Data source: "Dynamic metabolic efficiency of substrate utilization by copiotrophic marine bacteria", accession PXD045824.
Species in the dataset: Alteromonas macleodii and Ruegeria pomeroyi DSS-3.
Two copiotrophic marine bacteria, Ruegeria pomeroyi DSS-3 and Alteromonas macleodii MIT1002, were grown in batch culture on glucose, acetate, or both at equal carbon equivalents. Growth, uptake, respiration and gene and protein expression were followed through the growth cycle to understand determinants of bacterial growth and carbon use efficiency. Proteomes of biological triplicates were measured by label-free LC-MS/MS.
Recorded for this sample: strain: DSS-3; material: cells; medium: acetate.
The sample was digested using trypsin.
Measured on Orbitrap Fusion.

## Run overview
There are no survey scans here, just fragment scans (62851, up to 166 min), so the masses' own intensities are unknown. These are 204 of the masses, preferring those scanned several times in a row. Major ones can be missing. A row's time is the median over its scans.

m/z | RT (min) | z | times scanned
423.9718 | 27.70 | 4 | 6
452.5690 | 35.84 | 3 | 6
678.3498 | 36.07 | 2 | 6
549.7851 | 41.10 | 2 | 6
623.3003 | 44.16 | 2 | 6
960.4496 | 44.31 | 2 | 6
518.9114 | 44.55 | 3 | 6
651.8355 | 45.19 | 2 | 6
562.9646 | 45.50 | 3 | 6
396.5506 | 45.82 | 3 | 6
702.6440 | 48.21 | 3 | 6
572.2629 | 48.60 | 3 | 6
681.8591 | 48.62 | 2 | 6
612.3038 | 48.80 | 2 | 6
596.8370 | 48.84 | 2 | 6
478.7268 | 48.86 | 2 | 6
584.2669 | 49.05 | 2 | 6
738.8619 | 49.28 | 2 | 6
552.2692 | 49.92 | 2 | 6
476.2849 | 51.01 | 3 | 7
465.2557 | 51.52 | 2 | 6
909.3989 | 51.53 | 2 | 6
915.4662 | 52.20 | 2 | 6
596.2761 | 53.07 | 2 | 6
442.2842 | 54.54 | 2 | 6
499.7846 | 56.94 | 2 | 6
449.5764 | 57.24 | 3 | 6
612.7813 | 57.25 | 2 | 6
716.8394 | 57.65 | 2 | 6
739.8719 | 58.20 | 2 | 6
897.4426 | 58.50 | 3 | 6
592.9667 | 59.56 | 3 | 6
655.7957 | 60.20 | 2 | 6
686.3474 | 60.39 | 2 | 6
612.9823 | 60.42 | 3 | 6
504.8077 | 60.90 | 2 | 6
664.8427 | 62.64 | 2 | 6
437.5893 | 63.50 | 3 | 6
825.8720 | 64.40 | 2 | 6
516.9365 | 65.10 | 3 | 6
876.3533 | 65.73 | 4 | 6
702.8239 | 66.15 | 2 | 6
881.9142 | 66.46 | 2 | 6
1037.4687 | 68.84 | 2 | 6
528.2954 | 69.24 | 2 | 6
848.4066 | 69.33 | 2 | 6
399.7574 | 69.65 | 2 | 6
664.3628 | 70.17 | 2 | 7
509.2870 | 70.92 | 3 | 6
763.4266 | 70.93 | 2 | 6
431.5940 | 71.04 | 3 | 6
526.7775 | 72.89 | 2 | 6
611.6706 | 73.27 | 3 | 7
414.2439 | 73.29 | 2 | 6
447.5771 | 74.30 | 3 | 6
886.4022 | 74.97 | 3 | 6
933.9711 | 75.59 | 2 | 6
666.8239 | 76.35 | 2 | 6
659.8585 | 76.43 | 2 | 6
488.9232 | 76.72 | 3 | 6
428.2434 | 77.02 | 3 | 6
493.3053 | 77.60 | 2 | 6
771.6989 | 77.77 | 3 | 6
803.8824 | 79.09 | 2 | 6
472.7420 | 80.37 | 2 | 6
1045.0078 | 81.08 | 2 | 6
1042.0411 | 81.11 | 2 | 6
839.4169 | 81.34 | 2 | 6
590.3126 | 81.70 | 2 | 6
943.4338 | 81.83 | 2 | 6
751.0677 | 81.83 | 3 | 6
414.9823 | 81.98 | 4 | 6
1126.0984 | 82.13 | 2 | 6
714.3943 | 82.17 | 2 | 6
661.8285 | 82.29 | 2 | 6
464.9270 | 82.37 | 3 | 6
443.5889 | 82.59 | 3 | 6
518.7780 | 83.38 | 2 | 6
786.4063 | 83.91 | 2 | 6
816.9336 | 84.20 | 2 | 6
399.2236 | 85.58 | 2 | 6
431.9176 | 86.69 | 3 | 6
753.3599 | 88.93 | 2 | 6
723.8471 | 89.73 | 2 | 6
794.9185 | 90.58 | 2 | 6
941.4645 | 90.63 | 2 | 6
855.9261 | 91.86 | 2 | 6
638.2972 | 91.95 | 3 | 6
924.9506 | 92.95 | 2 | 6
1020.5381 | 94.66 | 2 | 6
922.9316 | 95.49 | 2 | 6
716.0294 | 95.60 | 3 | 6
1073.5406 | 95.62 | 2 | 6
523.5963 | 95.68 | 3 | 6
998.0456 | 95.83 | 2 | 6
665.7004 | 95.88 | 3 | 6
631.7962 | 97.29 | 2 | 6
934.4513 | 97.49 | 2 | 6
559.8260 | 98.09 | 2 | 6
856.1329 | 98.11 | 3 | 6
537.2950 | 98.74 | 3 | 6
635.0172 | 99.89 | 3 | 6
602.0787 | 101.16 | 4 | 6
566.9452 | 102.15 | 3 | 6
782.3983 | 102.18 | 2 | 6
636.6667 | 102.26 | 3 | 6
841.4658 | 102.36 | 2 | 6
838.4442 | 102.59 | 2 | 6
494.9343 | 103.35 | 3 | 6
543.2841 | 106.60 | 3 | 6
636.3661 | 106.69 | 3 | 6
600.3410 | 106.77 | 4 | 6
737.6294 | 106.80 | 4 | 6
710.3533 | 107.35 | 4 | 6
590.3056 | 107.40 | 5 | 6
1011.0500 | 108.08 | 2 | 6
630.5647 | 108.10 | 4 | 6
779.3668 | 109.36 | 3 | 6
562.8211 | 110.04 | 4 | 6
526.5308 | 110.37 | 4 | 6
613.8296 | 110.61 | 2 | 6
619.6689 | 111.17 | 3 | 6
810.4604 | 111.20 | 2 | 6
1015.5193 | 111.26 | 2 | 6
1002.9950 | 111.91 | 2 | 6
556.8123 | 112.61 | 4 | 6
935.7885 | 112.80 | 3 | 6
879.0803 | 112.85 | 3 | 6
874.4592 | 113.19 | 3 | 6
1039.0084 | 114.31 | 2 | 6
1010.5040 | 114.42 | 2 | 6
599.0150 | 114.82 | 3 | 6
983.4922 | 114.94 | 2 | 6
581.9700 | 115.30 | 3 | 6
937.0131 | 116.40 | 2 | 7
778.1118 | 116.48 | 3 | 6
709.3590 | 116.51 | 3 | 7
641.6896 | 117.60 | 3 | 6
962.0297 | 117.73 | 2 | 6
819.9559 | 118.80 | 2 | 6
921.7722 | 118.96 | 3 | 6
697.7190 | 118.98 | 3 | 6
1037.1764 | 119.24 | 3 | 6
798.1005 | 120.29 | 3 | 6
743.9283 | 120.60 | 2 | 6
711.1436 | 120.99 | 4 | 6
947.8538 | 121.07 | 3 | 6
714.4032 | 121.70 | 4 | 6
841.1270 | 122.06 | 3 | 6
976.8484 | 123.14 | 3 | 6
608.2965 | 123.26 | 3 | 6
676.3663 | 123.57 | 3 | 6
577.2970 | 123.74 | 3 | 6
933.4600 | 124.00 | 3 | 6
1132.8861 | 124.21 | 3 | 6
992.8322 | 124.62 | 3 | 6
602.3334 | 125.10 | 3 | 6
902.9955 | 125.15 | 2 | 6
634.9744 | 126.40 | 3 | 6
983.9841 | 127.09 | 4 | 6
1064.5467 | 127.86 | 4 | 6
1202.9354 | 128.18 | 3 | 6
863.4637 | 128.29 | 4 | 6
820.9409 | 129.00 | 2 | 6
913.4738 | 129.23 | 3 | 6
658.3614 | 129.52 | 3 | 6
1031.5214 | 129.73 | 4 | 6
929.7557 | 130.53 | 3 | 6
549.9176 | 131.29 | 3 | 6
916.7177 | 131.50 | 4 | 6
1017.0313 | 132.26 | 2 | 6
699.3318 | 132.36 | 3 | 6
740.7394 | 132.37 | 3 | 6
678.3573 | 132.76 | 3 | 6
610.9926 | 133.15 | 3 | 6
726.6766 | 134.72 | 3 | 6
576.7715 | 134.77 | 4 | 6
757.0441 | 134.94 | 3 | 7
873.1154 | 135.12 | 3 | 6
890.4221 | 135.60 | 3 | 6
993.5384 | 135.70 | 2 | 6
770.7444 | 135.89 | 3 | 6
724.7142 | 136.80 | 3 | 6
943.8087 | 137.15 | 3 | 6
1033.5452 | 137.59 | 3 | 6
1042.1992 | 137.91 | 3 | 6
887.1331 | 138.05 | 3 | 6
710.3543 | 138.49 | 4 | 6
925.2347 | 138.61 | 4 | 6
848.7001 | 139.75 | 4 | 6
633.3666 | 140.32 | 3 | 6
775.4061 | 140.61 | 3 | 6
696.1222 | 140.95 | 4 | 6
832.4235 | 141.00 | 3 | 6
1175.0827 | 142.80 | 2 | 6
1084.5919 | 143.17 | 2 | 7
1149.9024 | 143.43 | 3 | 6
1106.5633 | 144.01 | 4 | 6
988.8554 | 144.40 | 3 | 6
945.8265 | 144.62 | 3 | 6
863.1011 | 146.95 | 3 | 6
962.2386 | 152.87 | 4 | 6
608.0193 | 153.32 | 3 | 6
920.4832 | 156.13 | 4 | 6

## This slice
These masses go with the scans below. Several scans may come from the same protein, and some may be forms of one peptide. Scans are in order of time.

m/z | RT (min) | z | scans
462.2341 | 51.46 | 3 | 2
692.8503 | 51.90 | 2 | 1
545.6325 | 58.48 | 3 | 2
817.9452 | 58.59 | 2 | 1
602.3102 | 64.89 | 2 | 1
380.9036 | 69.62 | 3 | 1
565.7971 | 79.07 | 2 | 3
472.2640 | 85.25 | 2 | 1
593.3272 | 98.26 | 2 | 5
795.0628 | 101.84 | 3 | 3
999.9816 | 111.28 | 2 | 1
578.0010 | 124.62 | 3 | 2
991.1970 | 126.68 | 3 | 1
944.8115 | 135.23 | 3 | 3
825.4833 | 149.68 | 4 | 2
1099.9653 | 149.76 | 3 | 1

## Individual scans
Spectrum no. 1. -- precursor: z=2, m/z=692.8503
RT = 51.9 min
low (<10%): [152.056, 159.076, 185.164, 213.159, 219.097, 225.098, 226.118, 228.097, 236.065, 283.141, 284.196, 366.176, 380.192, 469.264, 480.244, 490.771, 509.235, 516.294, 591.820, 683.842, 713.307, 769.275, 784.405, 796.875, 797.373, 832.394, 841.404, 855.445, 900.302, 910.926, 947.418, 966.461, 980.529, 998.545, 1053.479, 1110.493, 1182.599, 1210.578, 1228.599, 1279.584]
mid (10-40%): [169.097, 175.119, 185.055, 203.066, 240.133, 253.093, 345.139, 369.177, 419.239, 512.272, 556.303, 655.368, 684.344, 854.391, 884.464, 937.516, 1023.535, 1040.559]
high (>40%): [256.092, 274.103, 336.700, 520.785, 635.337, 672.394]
Possible peptides:
1) DSAAPAAEPRPFR, 0.99
Source protein: ATP-dependent RNA helicase, DEAD/DEAH box family (SPO3833, Q5LLT8)
Fragment annotation:
mz,ion
175.12,y1
419.24,y3
672.39,y5
1040.56,y9
520.79,y9^2
556.30,y10^2
591.82,y11^2
635.34,y12^2
203.07,b2
274.10,b3
345.14,b4
713.31,b8
966.46,b10
1210.58,b12
655.37,y5-17
784.41,y6-17
855.45,y7-17
1023.54,y9-17
512.27,y9-17^2
185.06,b2-18
256.09,b3-18
683.84,precursor-18^2
684.34,precursor-17^2
159.08,SA internal
169.10,AP internal
240.13,AAP internal
369.18,PAAE internal

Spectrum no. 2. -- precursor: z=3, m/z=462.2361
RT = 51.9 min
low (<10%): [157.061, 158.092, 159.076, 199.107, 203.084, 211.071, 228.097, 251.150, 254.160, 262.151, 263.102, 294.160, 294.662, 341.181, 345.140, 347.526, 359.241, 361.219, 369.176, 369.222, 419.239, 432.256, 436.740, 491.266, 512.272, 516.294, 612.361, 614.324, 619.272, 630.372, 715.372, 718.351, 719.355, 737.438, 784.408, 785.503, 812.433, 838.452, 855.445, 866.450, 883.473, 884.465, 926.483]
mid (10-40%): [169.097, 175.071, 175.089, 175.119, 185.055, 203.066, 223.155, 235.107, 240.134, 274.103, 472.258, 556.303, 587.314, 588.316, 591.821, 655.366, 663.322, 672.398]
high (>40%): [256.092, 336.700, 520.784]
Same neutral mass as scan 1, at another charge and at about the same time. The peaks in common include scan 1's b3, b4, y1, y3, y5, y9^2, y10^2 and y11^2.
Possible peptides:
1) DSAAPAAEPRPFR, 0.99
Source protein: ATP-dependent RNA helicase, DEAD/DEAH box family (SPO3833, Q5LLT8)
Fragment annotation:
mz,ion
175.12,y1
419.24,y3
672.40,y5
336.70,y5^2
436.74,y7^2
472.26,y8^2
520.78,y9^2
556.30,y10^2
591.82,y11^2
203.07,b2
274.10,b3
345.14,b4
158.09,y1-17
655.37,y5-17
784.41,y6-17
855.45,y7-17
926.48,y8-17
512.27,y9-17^2
185.06,b2-18
256.09,b3-18
175.07,a2
159.08,SA internal
169.10,AP internal
240.13,AAP internal
254.16,PR internal
369.18,PAAE internal

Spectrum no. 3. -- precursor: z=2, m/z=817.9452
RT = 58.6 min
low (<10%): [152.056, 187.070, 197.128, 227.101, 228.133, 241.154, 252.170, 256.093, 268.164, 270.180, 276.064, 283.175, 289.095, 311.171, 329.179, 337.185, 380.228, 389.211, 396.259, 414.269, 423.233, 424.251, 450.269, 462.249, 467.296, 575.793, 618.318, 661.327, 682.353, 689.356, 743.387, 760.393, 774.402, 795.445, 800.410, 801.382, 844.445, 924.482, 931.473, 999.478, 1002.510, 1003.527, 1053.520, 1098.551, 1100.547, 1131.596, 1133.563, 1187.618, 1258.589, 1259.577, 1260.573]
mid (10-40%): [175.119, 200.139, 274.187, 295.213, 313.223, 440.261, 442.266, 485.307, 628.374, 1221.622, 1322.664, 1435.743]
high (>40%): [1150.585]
Possible peptides:
1) AKLTAPEELNQPPAR, 0.99
Source protein: ATP-dependent RNA helicase, DEAD/DEAH box family (SPO3833, Q5LLT8)
Fragment annotation:
mz,ion
175.12,y1
440.26,y4
682.35,y6
795.45,y7
924.48,y8
1053.52,y9
1150.59,y10
575.79,y10^2
1221.62,y11
1322.66,y12
1435.74,y13
200.14,b2
313.22,b3
414.27,b4
485.31,b5
423.23,y4-17
1133.56,y10-17
295.21,b3-18
396.26,b4-18
467.30,b5-18
227.10,PE internal
228.13,LN internal

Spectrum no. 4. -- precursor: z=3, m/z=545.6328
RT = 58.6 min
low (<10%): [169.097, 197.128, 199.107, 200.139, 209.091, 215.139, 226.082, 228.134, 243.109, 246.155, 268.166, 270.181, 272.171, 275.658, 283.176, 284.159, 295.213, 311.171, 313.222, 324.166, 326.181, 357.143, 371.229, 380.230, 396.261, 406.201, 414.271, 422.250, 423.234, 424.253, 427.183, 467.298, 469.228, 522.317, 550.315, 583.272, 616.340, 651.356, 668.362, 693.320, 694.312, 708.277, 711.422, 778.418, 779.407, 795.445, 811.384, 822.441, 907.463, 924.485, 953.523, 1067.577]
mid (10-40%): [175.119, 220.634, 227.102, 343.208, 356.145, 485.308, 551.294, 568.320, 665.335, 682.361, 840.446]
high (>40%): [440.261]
Same neutral mass as scan 3, at another charge and at about the same time. The peaks in common include that scan's b3, b4, b5, y1, y4, y6, y7 and y8.
Possible peptides:
1) AKLTAPEELNQPPAR, 0.99
Source protein: ATP-dependent RNA helicase, DEAD/DEAH box family (SPO3833, Q5LLT8)
Fragment annotation:
mz,ion
175.12,y1
246.16,y2
343.21,y3
440.26,y4
220.63,y4^2
568.32,y5
682.36,y6
795.45,y7
924.49,y8
200.14,b2
313.22,b3
414.27,b4
485.31,b5
840.45,b8
953.52,b9
1067.58,b10
326.18,y3-17
422.25,y4-18
423.23,y4-17
551.29,y5-17
665.34,y6-17
778.42,y7-17
907.46,y8-17
295.21,b3-18
396.26,b4-18
467.30,b5-18
822.44,b8-18
169.10,AP internal
197.13,LT-18 internal
199.11,PE-28 internal
209.09,PE-18 internal
215.14,LT internal
227.10,PE internal
228.13,LN internal
243.11,NQ internal
356.15,PEE internal
427.18,APEE internal
469.23,PEEL internal
583.27,PEELN internal

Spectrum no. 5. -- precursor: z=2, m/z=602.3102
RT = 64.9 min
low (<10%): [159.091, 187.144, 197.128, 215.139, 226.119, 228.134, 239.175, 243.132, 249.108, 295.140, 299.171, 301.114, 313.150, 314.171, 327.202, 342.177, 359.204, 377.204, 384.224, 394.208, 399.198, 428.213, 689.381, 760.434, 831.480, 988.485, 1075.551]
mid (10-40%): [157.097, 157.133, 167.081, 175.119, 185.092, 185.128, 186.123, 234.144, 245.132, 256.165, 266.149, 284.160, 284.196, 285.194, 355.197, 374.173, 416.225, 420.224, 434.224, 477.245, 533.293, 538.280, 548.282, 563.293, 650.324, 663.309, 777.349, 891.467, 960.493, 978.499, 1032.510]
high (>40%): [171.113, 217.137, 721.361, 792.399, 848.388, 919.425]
Possible peptides:
1) GAPSVAASFGPSR, 0.99
Source protein: ATP-dependent RNA helicase, DEAD/DEAH box family (SPO3833, Q5LLT8)
Fragment annotation:
mz,ion
175.12,y1
359.20,y3
416.23,y4
563.29,y5
650.32,y6
721.36,y7
792.40,y8
891.47,y9
978.50,y10
1075.55,y11
538.28,y11^2
226.12,b3
313.15,b4
342.18,y3-17
399.20,y4-17
960.49,y10-18
295.14,b4-18
394.21,b5-18
266.15,PSV-18 internal
284.16,PSV internal
355.20,APSV internal

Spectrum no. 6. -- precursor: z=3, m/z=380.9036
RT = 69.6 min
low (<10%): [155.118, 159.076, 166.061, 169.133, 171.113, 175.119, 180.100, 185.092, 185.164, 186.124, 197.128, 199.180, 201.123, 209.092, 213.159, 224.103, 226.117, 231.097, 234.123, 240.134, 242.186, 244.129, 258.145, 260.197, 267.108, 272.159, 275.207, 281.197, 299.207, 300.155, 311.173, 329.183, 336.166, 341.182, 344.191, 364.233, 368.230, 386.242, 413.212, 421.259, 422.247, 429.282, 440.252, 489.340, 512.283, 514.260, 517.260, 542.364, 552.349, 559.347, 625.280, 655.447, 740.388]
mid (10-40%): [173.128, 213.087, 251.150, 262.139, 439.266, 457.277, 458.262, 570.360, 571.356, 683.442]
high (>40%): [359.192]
Possible peptides:
1) KGISALIVPDK, 0.99
Source protein: ATP-dependent RNA helicase, DEAD/DEAH box family (SPO3833, Q5LLT8)
Fragment annotation:
mz,ion
262.14,y2
359.19,y3
180.10,y3^2
458.26,y4
186.12,b2
299.21,b3
386.24,b4
457.28,b5
570.36,b6
683.44,b7
244.13,y2-18
341.18,y3-18
281.20,b3-18
368.23,b4-18
439.27,b5-18
440.25,b5-17
552.35,b6-18
429.28,a5
542.36,a6
655.45,a7
159.08,SA internal
169.13,VP-28 internal
171.11,GI internal
173.13,IS-28 internal
185.09,PD-28 internal
185.16,IV-28 internal
197.13,VP internal
201.12,IS internal
213.09,PD internal
213.16,IV internal
240.13,GIS-18 internal
258.15,GIS internal
272.16,ISA internal
329.18,GISA internal

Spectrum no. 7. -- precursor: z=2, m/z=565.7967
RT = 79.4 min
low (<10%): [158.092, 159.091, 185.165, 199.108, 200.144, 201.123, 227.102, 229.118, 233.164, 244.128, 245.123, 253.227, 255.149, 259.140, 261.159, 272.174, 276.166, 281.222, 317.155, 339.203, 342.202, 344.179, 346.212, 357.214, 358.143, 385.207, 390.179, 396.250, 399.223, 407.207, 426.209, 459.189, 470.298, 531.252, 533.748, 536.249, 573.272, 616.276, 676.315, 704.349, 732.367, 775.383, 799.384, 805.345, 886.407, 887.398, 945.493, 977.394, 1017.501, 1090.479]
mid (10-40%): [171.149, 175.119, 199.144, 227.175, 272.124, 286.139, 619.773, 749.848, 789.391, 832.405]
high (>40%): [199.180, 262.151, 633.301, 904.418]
Possible peptides:
1) LLDGVPEMTR, 0.99
Source protein: ATP-dependent RNA helicase, DEAD/DEAH box family (SPO3833, Q5LLT8)
Fragment annotation:
mz,ion
175.12,y1
276.17,y2
407.21,y3
536.25,y4
633.30,y5
317.16,y5^2
732.37,y6
789.39,y7
904.42,y8
1017.50,y9
227.18,b2
342.20,b3
399.22,b4
158.09,y1-17
259.14,y2-17
390.18,y3-17
616.28,y5-17
886.41,y8-18
887.40,y8-17
199.18,a2
199.11,PE-28 internal
201.12,LD-28 internal
227.10,PE internal
229.12,LD internal
272.12,DGV internal
286.14,LDG internal
358.14,PEM internal
385.21,LDGV internal
459.19,PEMT internal

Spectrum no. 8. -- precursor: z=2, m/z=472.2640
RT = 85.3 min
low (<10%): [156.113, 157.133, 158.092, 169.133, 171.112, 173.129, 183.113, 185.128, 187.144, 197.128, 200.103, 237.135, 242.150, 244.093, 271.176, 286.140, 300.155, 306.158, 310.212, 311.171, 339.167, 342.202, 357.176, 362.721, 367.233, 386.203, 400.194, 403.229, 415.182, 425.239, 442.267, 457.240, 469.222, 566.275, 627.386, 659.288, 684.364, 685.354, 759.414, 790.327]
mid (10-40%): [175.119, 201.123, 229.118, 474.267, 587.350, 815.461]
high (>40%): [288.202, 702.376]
Possible peptides:
1) GALDLADIR, 0.99
Source protein: ATP-dependent RNA helicase, DEAD/DEAH box family (SPO3833, Q5LLT8)
Fragment annotation:
mz,ion
175.12,y1
288.20,y2
403.23,y3
474.27,y4
587.35,y5
702.38,y6
815.46,y7
242.15,b3
357.18,b4
158.09,y1-17
271.18,y2-17
386.20,y3-17
457.24,y4-17
684.36,y6-18
685.35,y6-17
339.17,b4-18
157.13,AL-28 internal
185.13,AL internal
201.12,LD-28 internal
229.12,LD internal
300.16,ALD internal
342.20,LDL internal
415.18,DLAD internal

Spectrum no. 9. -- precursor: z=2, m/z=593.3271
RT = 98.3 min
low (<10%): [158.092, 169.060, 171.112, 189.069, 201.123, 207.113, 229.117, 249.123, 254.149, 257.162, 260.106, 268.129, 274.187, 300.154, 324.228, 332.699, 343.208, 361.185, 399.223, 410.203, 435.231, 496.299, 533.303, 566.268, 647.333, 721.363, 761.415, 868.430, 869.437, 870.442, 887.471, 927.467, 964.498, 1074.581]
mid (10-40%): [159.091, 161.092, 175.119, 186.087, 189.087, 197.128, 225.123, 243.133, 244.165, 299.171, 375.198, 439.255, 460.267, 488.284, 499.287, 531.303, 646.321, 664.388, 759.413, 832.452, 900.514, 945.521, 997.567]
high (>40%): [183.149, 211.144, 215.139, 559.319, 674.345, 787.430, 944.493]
Possible peptides:
1) TSPLLDALAER, 0.99
Source protein: ATP-dependent RNA helicase, DEAD/DEAH box family (SPO3833, Q5LLT8)
Fragment annotation:
mz,ion
175.12,y1
375.20,y3
488.28,y4
559.32,y5
674.35,y6
787.43,y7
900.51,y8
997.57,y9
499.29,y9^2
189.09,b2
399.22,b4
158.09,y1-17
268.13,b3-18
161.09,a2
300.15,LDA internal
324.23,PLL internal
439.26,PLLD internal

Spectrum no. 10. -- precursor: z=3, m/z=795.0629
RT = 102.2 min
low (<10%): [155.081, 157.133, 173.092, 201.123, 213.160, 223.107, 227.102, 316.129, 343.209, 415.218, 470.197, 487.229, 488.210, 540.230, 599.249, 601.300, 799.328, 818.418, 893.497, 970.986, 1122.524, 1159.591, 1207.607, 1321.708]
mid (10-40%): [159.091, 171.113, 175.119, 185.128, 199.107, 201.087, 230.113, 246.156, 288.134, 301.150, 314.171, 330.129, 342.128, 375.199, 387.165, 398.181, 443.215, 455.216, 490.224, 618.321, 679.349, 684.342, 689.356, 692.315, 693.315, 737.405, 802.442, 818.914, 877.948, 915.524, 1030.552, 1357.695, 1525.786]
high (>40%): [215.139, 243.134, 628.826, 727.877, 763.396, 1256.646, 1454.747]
Possible peptides:
1) IEAEWTQAPTPEDILAKDEAR, 0.99
Source protein: ATP-dependent RNA helicase, DEAD/DEAH box family (SPO3833, Q5LLT8)
Fragment annotation:
mz,ion
175.12,y1
246.16,y2
375.20,y3
490.22,y4
618.32,y5
689.36,y6
802.44,y7
915.52,y8
1030.55,y9
1159.59,y10
1256.65,y11
628.83,y11^2
1357.70,y12
679.35,y12^2
1454.75,y13
727.88,y13^2
1525.79,y14
763.40,y14^2
877.95,y16^2
970.99,y17^2
243.13,b2
314.17,b3
443.22,b4
301.15,y5-17^2
818.42,y15-18^2
818.91,y15-17^2
215.14,a2
415.22,a4
157.13,LA-28 internal
171.11,PT-28 internal
173.09,EA-28 internal
185.13,LA internal
199.11,PT internal
201.09,EA internal
227.10,PE internal
230.11,TQ internal
288.13,WT internal
316.13,EW internal
330.13,EAE internal
342.13,PED internal
387.17,AEW internal
455.22,PEDI internal
487.23,WTQA internal
488.21,AEWT internal
540.23,PTPED internal
159.09,W immonium

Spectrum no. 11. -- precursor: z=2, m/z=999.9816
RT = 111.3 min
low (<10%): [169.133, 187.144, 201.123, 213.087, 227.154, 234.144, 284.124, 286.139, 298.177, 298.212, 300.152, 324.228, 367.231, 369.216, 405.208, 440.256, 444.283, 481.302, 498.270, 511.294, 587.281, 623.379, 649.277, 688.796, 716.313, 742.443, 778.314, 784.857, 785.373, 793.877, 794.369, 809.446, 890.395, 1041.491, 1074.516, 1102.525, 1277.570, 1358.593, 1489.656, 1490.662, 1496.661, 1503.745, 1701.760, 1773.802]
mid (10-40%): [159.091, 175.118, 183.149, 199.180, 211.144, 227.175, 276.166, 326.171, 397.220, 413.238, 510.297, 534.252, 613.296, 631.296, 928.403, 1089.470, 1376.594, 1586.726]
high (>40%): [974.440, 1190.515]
Possible peptides:
1) LLADPLWTDPVEDEETR, 0.99
Source protein: ATP-dependent RNA helicase, DEAD/DEAH box family (SPO3833, Q5LLT8)
Fragment annotation:
mz,ion
175.12,y1
276.17,y2
405.21,y3
534.25,y4
649.28,y5
778.31,y6
974.44,y8
1089.47,y9
1190.52,y10
1376.59,y11
688.80,y11^2
1586.73,y13
793.88,y13^2
1701.76,y14
227.18,b2
298.21,b3
413.24,b4
510.30,b5
623.38,b6
809.45,b7
1358.59,y11-18
784.86,y13-18^2
199.18,a2
183.15,PL-28 internal
211.14,PL internal
213.09,DP internal
284.12,ADP internal
300.15,LAD internal
326.17,DPL internal
397.22,PLW internal
498.27,PLWT internal
613.30,PLWTD internal
159.09,W immonium

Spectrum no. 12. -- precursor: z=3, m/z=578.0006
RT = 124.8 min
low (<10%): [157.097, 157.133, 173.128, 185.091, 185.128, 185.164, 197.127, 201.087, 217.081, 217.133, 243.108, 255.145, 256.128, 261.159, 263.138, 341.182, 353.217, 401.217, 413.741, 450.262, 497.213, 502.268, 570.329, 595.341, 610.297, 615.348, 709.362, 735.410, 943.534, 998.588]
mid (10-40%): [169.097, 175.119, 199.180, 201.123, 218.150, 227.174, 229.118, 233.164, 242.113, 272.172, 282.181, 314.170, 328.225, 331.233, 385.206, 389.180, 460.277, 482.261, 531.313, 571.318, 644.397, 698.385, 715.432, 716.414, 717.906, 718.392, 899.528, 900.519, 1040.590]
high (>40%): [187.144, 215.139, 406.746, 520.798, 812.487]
Possible peptides:
1) TLLFSATVSPAIAELAK, 0.99
Source protein: ATP-dependent RNA helicase, DEAD/DEAH box family (SPO3833, Q5LLT8)
Fragment annotation:
mz,ion
218.15,y2
331.23,y3
460.28,y4
531.31,y5
644.40,y6
715.43,y7
812.49,y8
406.75,y8^2
450.26,y9^2
998.59,y10
215.14,b2
328.23,b3
201.12,y2-17
197.13,b2-18
615.35,b6-18
187.14,a2
157.10,SP-28 internal
157.13,AI-28 internal
169.10,PA internal
185.09,SP internal
185.13,AI internal
199.18,LL-28 internal
201.09,AE internal
227.17,LL internal
233.16,LF-28 internal
256.13,SPA internal
261.16,LF internal
282.18,PAI internal
314.17,IAE internal
353.22,PAIA internal
385.21,TVSP internal
482.26,PAIAE internal
595.34,PAIAEL internal
Probable co-eluting peptide: AGNIDLDEALFGLEPR (3+), giving y1 175.12, b3 243.11, y2 272.17, y3 401.22, y5 571.32, y6 718.39

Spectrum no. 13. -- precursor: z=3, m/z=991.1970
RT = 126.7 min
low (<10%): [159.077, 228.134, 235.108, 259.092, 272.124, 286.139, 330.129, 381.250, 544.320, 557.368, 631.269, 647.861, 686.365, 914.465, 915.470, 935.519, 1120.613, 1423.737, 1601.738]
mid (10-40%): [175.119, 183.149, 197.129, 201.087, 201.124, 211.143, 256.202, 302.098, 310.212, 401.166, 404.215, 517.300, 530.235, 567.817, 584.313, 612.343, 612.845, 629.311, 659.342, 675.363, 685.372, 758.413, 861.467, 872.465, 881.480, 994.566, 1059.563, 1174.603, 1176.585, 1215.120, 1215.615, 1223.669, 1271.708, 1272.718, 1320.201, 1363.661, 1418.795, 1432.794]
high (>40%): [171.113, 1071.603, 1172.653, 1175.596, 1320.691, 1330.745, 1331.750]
Possible peptides: unknown

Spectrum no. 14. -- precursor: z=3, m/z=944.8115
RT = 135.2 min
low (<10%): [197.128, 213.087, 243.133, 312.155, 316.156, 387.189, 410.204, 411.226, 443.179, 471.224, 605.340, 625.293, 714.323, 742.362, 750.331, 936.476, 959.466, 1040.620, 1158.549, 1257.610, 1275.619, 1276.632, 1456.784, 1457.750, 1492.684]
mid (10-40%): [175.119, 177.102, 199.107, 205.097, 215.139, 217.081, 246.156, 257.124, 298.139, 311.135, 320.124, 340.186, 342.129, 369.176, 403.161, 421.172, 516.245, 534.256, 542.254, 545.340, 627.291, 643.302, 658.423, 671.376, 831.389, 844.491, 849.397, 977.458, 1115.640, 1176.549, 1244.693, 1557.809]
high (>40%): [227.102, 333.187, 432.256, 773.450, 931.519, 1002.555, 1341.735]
Possible peptides:
1) GFDTLTDVQQAVTDPELASADLLVSAR, 0.99
Source protein: ATP-dependent RNA helicase, DEAD/DEAH box family (SPO3833, Q5LLT8)
Fragment annotation:
mz,ion
175.12,y1
246.16,y2
333.19,y3
432.26,y4
545.34,y5
658.42,y6
773.45,y7
844.49,y8
931.52,y9
1002.56,y10
1115.64,y11
1244.69,y12
1341.74,y13
671.38,y13^2
1557.81,y15
205.10,b2
320.12,b3
421.17,b4
534.26,b5
750.33,b7
849.40,b8
977.46,b9
1176.55,b11
1275.62,b12
403.16,b4-18
516.25,b5-18
831.39,b8-18
1158.55,b11-18
1257.61,b12-18
177.10,a2
197.13,TL-18 internal
199.11,PE-28 internal
213.09,DP internal
215.14,TL internal
217.08,DT internal
227.10,PE internal
243.13,EL internal
257.12,QQ internal
340.19,PEL internal
342.13,DPE internal
387.19,AVTD internal
411.23,PELA internal
443.18,TDPE internal
1276.63,b12 13C

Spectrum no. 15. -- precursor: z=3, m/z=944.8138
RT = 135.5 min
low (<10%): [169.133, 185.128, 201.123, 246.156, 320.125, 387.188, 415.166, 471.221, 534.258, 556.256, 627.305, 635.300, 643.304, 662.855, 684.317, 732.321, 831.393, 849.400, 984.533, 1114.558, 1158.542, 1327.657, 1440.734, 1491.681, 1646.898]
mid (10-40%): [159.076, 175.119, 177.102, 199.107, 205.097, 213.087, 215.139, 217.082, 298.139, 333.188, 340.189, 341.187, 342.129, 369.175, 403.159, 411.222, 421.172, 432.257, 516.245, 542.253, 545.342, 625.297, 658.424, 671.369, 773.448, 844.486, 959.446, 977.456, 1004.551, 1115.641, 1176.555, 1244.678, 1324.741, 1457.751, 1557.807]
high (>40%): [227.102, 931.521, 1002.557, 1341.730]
The same precursor as scan 14 and at about the same time. Shared peaks include that scan's y8, y9, y10, y11, y12, y13, y13^2 and y15.
Possible peptides:
1) GFDTLTDVQQAVTDPELASADLLVSAR, 0.99
Source protein: ATP-dependent RNA helicase, DEAD/DEAH box family (SPO3833, Q5LLT8)
Fragment annotation:
mz,ion
175.12,y1
246.16,y2
333.19,y3
432.26,y4
545.34,y5
658.42,y6
773.45,y7
844.49,y8
931.52,y9
1002.56,y10
1115.64,y11
1244.68,y12
1341.73,y13
671.37,y13^2
1557.81,y15
205.10,b2
320.13,b3
421.17,b4
534.26,b5
635.30,b6
849.40,b8
977.46,b9
1176.56,b11
1491.68,b14
984.53,y10-18
662.86,y13-17^2
403.16,b4-18
516.25,b5-18
732.32,b7-18
831.39,b8-18
959.45,b9-18
1158.54,b11-18
177.10,a2
159.08,AS internal
185.13,LA internal
199.11,PE-28 internal
201.12,VT internal
213.09,DP internal
215.14,TL internal
217.08,DT internal
227.10,PE internal
340.19,PEL internal
342.13,DPE internal
387.19,AVTD internal
411.22,PELA internal
471.22,DVQQ internal

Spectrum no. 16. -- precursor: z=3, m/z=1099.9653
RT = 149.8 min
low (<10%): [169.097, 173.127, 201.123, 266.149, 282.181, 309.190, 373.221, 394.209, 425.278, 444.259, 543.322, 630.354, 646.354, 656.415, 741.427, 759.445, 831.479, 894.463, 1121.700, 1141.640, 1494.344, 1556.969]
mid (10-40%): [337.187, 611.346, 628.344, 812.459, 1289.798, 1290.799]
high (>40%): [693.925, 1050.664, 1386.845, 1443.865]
Possible peptides:
1) TVGFGLAIAPTLLGEAETLGPPAAPLALIVAPTR, 0.90
Source protein: ATP-dependent RNA helicase, DEAD/DEAH box family (SPO3833, Q5LLT8)
Fragment annotation:
mz,ion
373.22,y3
444.26,y4
543.32,y5
656.42,y6
1050.66,y10
1121.70,y11
1289.80,y13
1386.85,y14
693.93,y14^2
1443.87,y15
1556.97,y16
201.12,b2
646.35,b7
759.45,b8
1141.64,b12
628.34,b7-18
741.43,b8-18
812.46,b9-18
173.13,a2
169.10,AP internal
266.15,PPA internal
282.18,IAP internal
337.19,PPAA internal
425.28,PTLL internal
1290.80,y13 13C

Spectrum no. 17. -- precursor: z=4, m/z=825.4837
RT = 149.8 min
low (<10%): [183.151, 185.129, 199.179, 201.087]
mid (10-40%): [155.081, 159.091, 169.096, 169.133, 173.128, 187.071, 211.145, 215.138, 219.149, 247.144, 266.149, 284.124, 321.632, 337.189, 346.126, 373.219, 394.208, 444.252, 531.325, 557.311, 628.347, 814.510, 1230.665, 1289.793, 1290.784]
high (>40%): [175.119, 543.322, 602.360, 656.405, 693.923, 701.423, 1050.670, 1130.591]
Possible peptides:
1) TVGFGLAIAPTLLGEAETLGPPAAPLALIVAPTR picked at isotope +1, 0.60
Source protein: ATP-dependent RNA helicase, DEAD/DEAH box family (SPO3833, Q5LLT8), if the peptide is right
Fragment annotation:
mz,ion
175.12,y1
373.22,y3
444.25,y4
543.32,y5
656.41,y6
1050.67,y10
1289.79,y13
693.92,y14^2
557.31,b6-18
628.35,b7-18
173.13,a2
155.08,GP internal
169.10,AP internal
185.13,LA internal
187.07,GE internal
201.09,EA internal
211.15,PL internal
215.14,TL internal
266.15,PPA internal

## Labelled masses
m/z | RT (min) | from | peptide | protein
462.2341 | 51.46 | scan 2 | DSAAPAAEPRPFR | ATP-dependent RNA helicase, DEAD/DEAH box family (Q5LLT8)
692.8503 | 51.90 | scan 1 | DSAAPAAEPRPFR | ATP-dependent RNA helicase, DEAD/DEAH box family (Q5LLT8)
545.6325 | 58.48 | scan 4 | AKLTAPEELNQPPAR | ATP-dependent RNA helicase, DEAD/DEAH box family (Q5LLT8)
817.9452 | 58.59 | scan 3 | AKLTAPEELNQPPAR | ATP-dependent RNA helicase, DEAD/DEAH box family (Q5LLT8)
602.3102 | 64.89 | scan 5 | GAPSVAASFGPSR | ATP-dependent RNA helicase, DEAD/DEAH box family (Q5LLT8)
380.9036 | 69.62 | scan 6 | KGISALIVPDK | ATP-dependent RNA helicase, DEAD/DEAH box family (Q5LLT8)
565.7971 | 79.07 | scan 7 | LLDGVPEMTR | ATP-dependent RNA helicase, DEAD/DEAH box family (Q5LLT8)
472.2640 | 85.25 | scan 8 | GALDLADIR | ATP-dependent RNA helicase, DEAD/DEAH box family (Q5LLT8)
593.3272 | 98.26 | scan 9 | TSPLLDALAER | ATP-dependent RNA helicase, DEAD/DEAH box family (Q5LLT8)
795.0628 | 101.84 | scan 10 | IEAEWTQAPTPEDILAKDEAR | ATP-dependent RNA helicase, DEAD/DEAH box family (Q5LLT8)
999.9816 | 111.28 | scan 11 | LLADPLWTDPVEDEETR | ATP-dependent RNA helicase, DEAD/DEAH box family (Q5LLT8)
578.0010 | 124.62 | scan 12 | TLLFSATVSPAIAELAK | ATP-dependent RNA helicase, DEAD/DEAH box family (Q5LLT8)
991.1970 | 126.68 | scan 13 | unassigned | -
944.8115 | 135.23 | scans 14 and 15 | GFDTLTDVQQAVTDPELASADLLVSAR | ATP-dependent RNA helicase, DEAD/DEAH box family (Q5LLT8)
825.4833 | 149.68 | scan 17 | TVGFGLAIAPTLLGEAETLGPPAAPLALIVAPTR picked at isotope +1 (uncertain) | ATP-dependent RNA helicase, DEAD/DEAH box family (Q5LLT8), if the peptide is right
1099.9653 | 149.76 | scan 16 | TVGFGLAIAPTLLGEAETLGPPAAPLALIVAPTR | ATP-dependent RNA helicase, DEAD/DEAH box family (Q5LLT8)

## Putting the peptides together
- Scans 1, 2, 3, 4, 5, 6, 7, 8, 9, 10, 11, 12, 14, 15 and 16: 12 peptides of ATP-dependent RNA helicase, DEAD/DEAH box family (SPO3833, Q5LLT8). These scans cover residues 2-39, 45-78, 136-144, 176-192, 335-345, 359-396, 420-447, 519-528 and 558-570 of its 682 residues. Scan 17 may belong here too.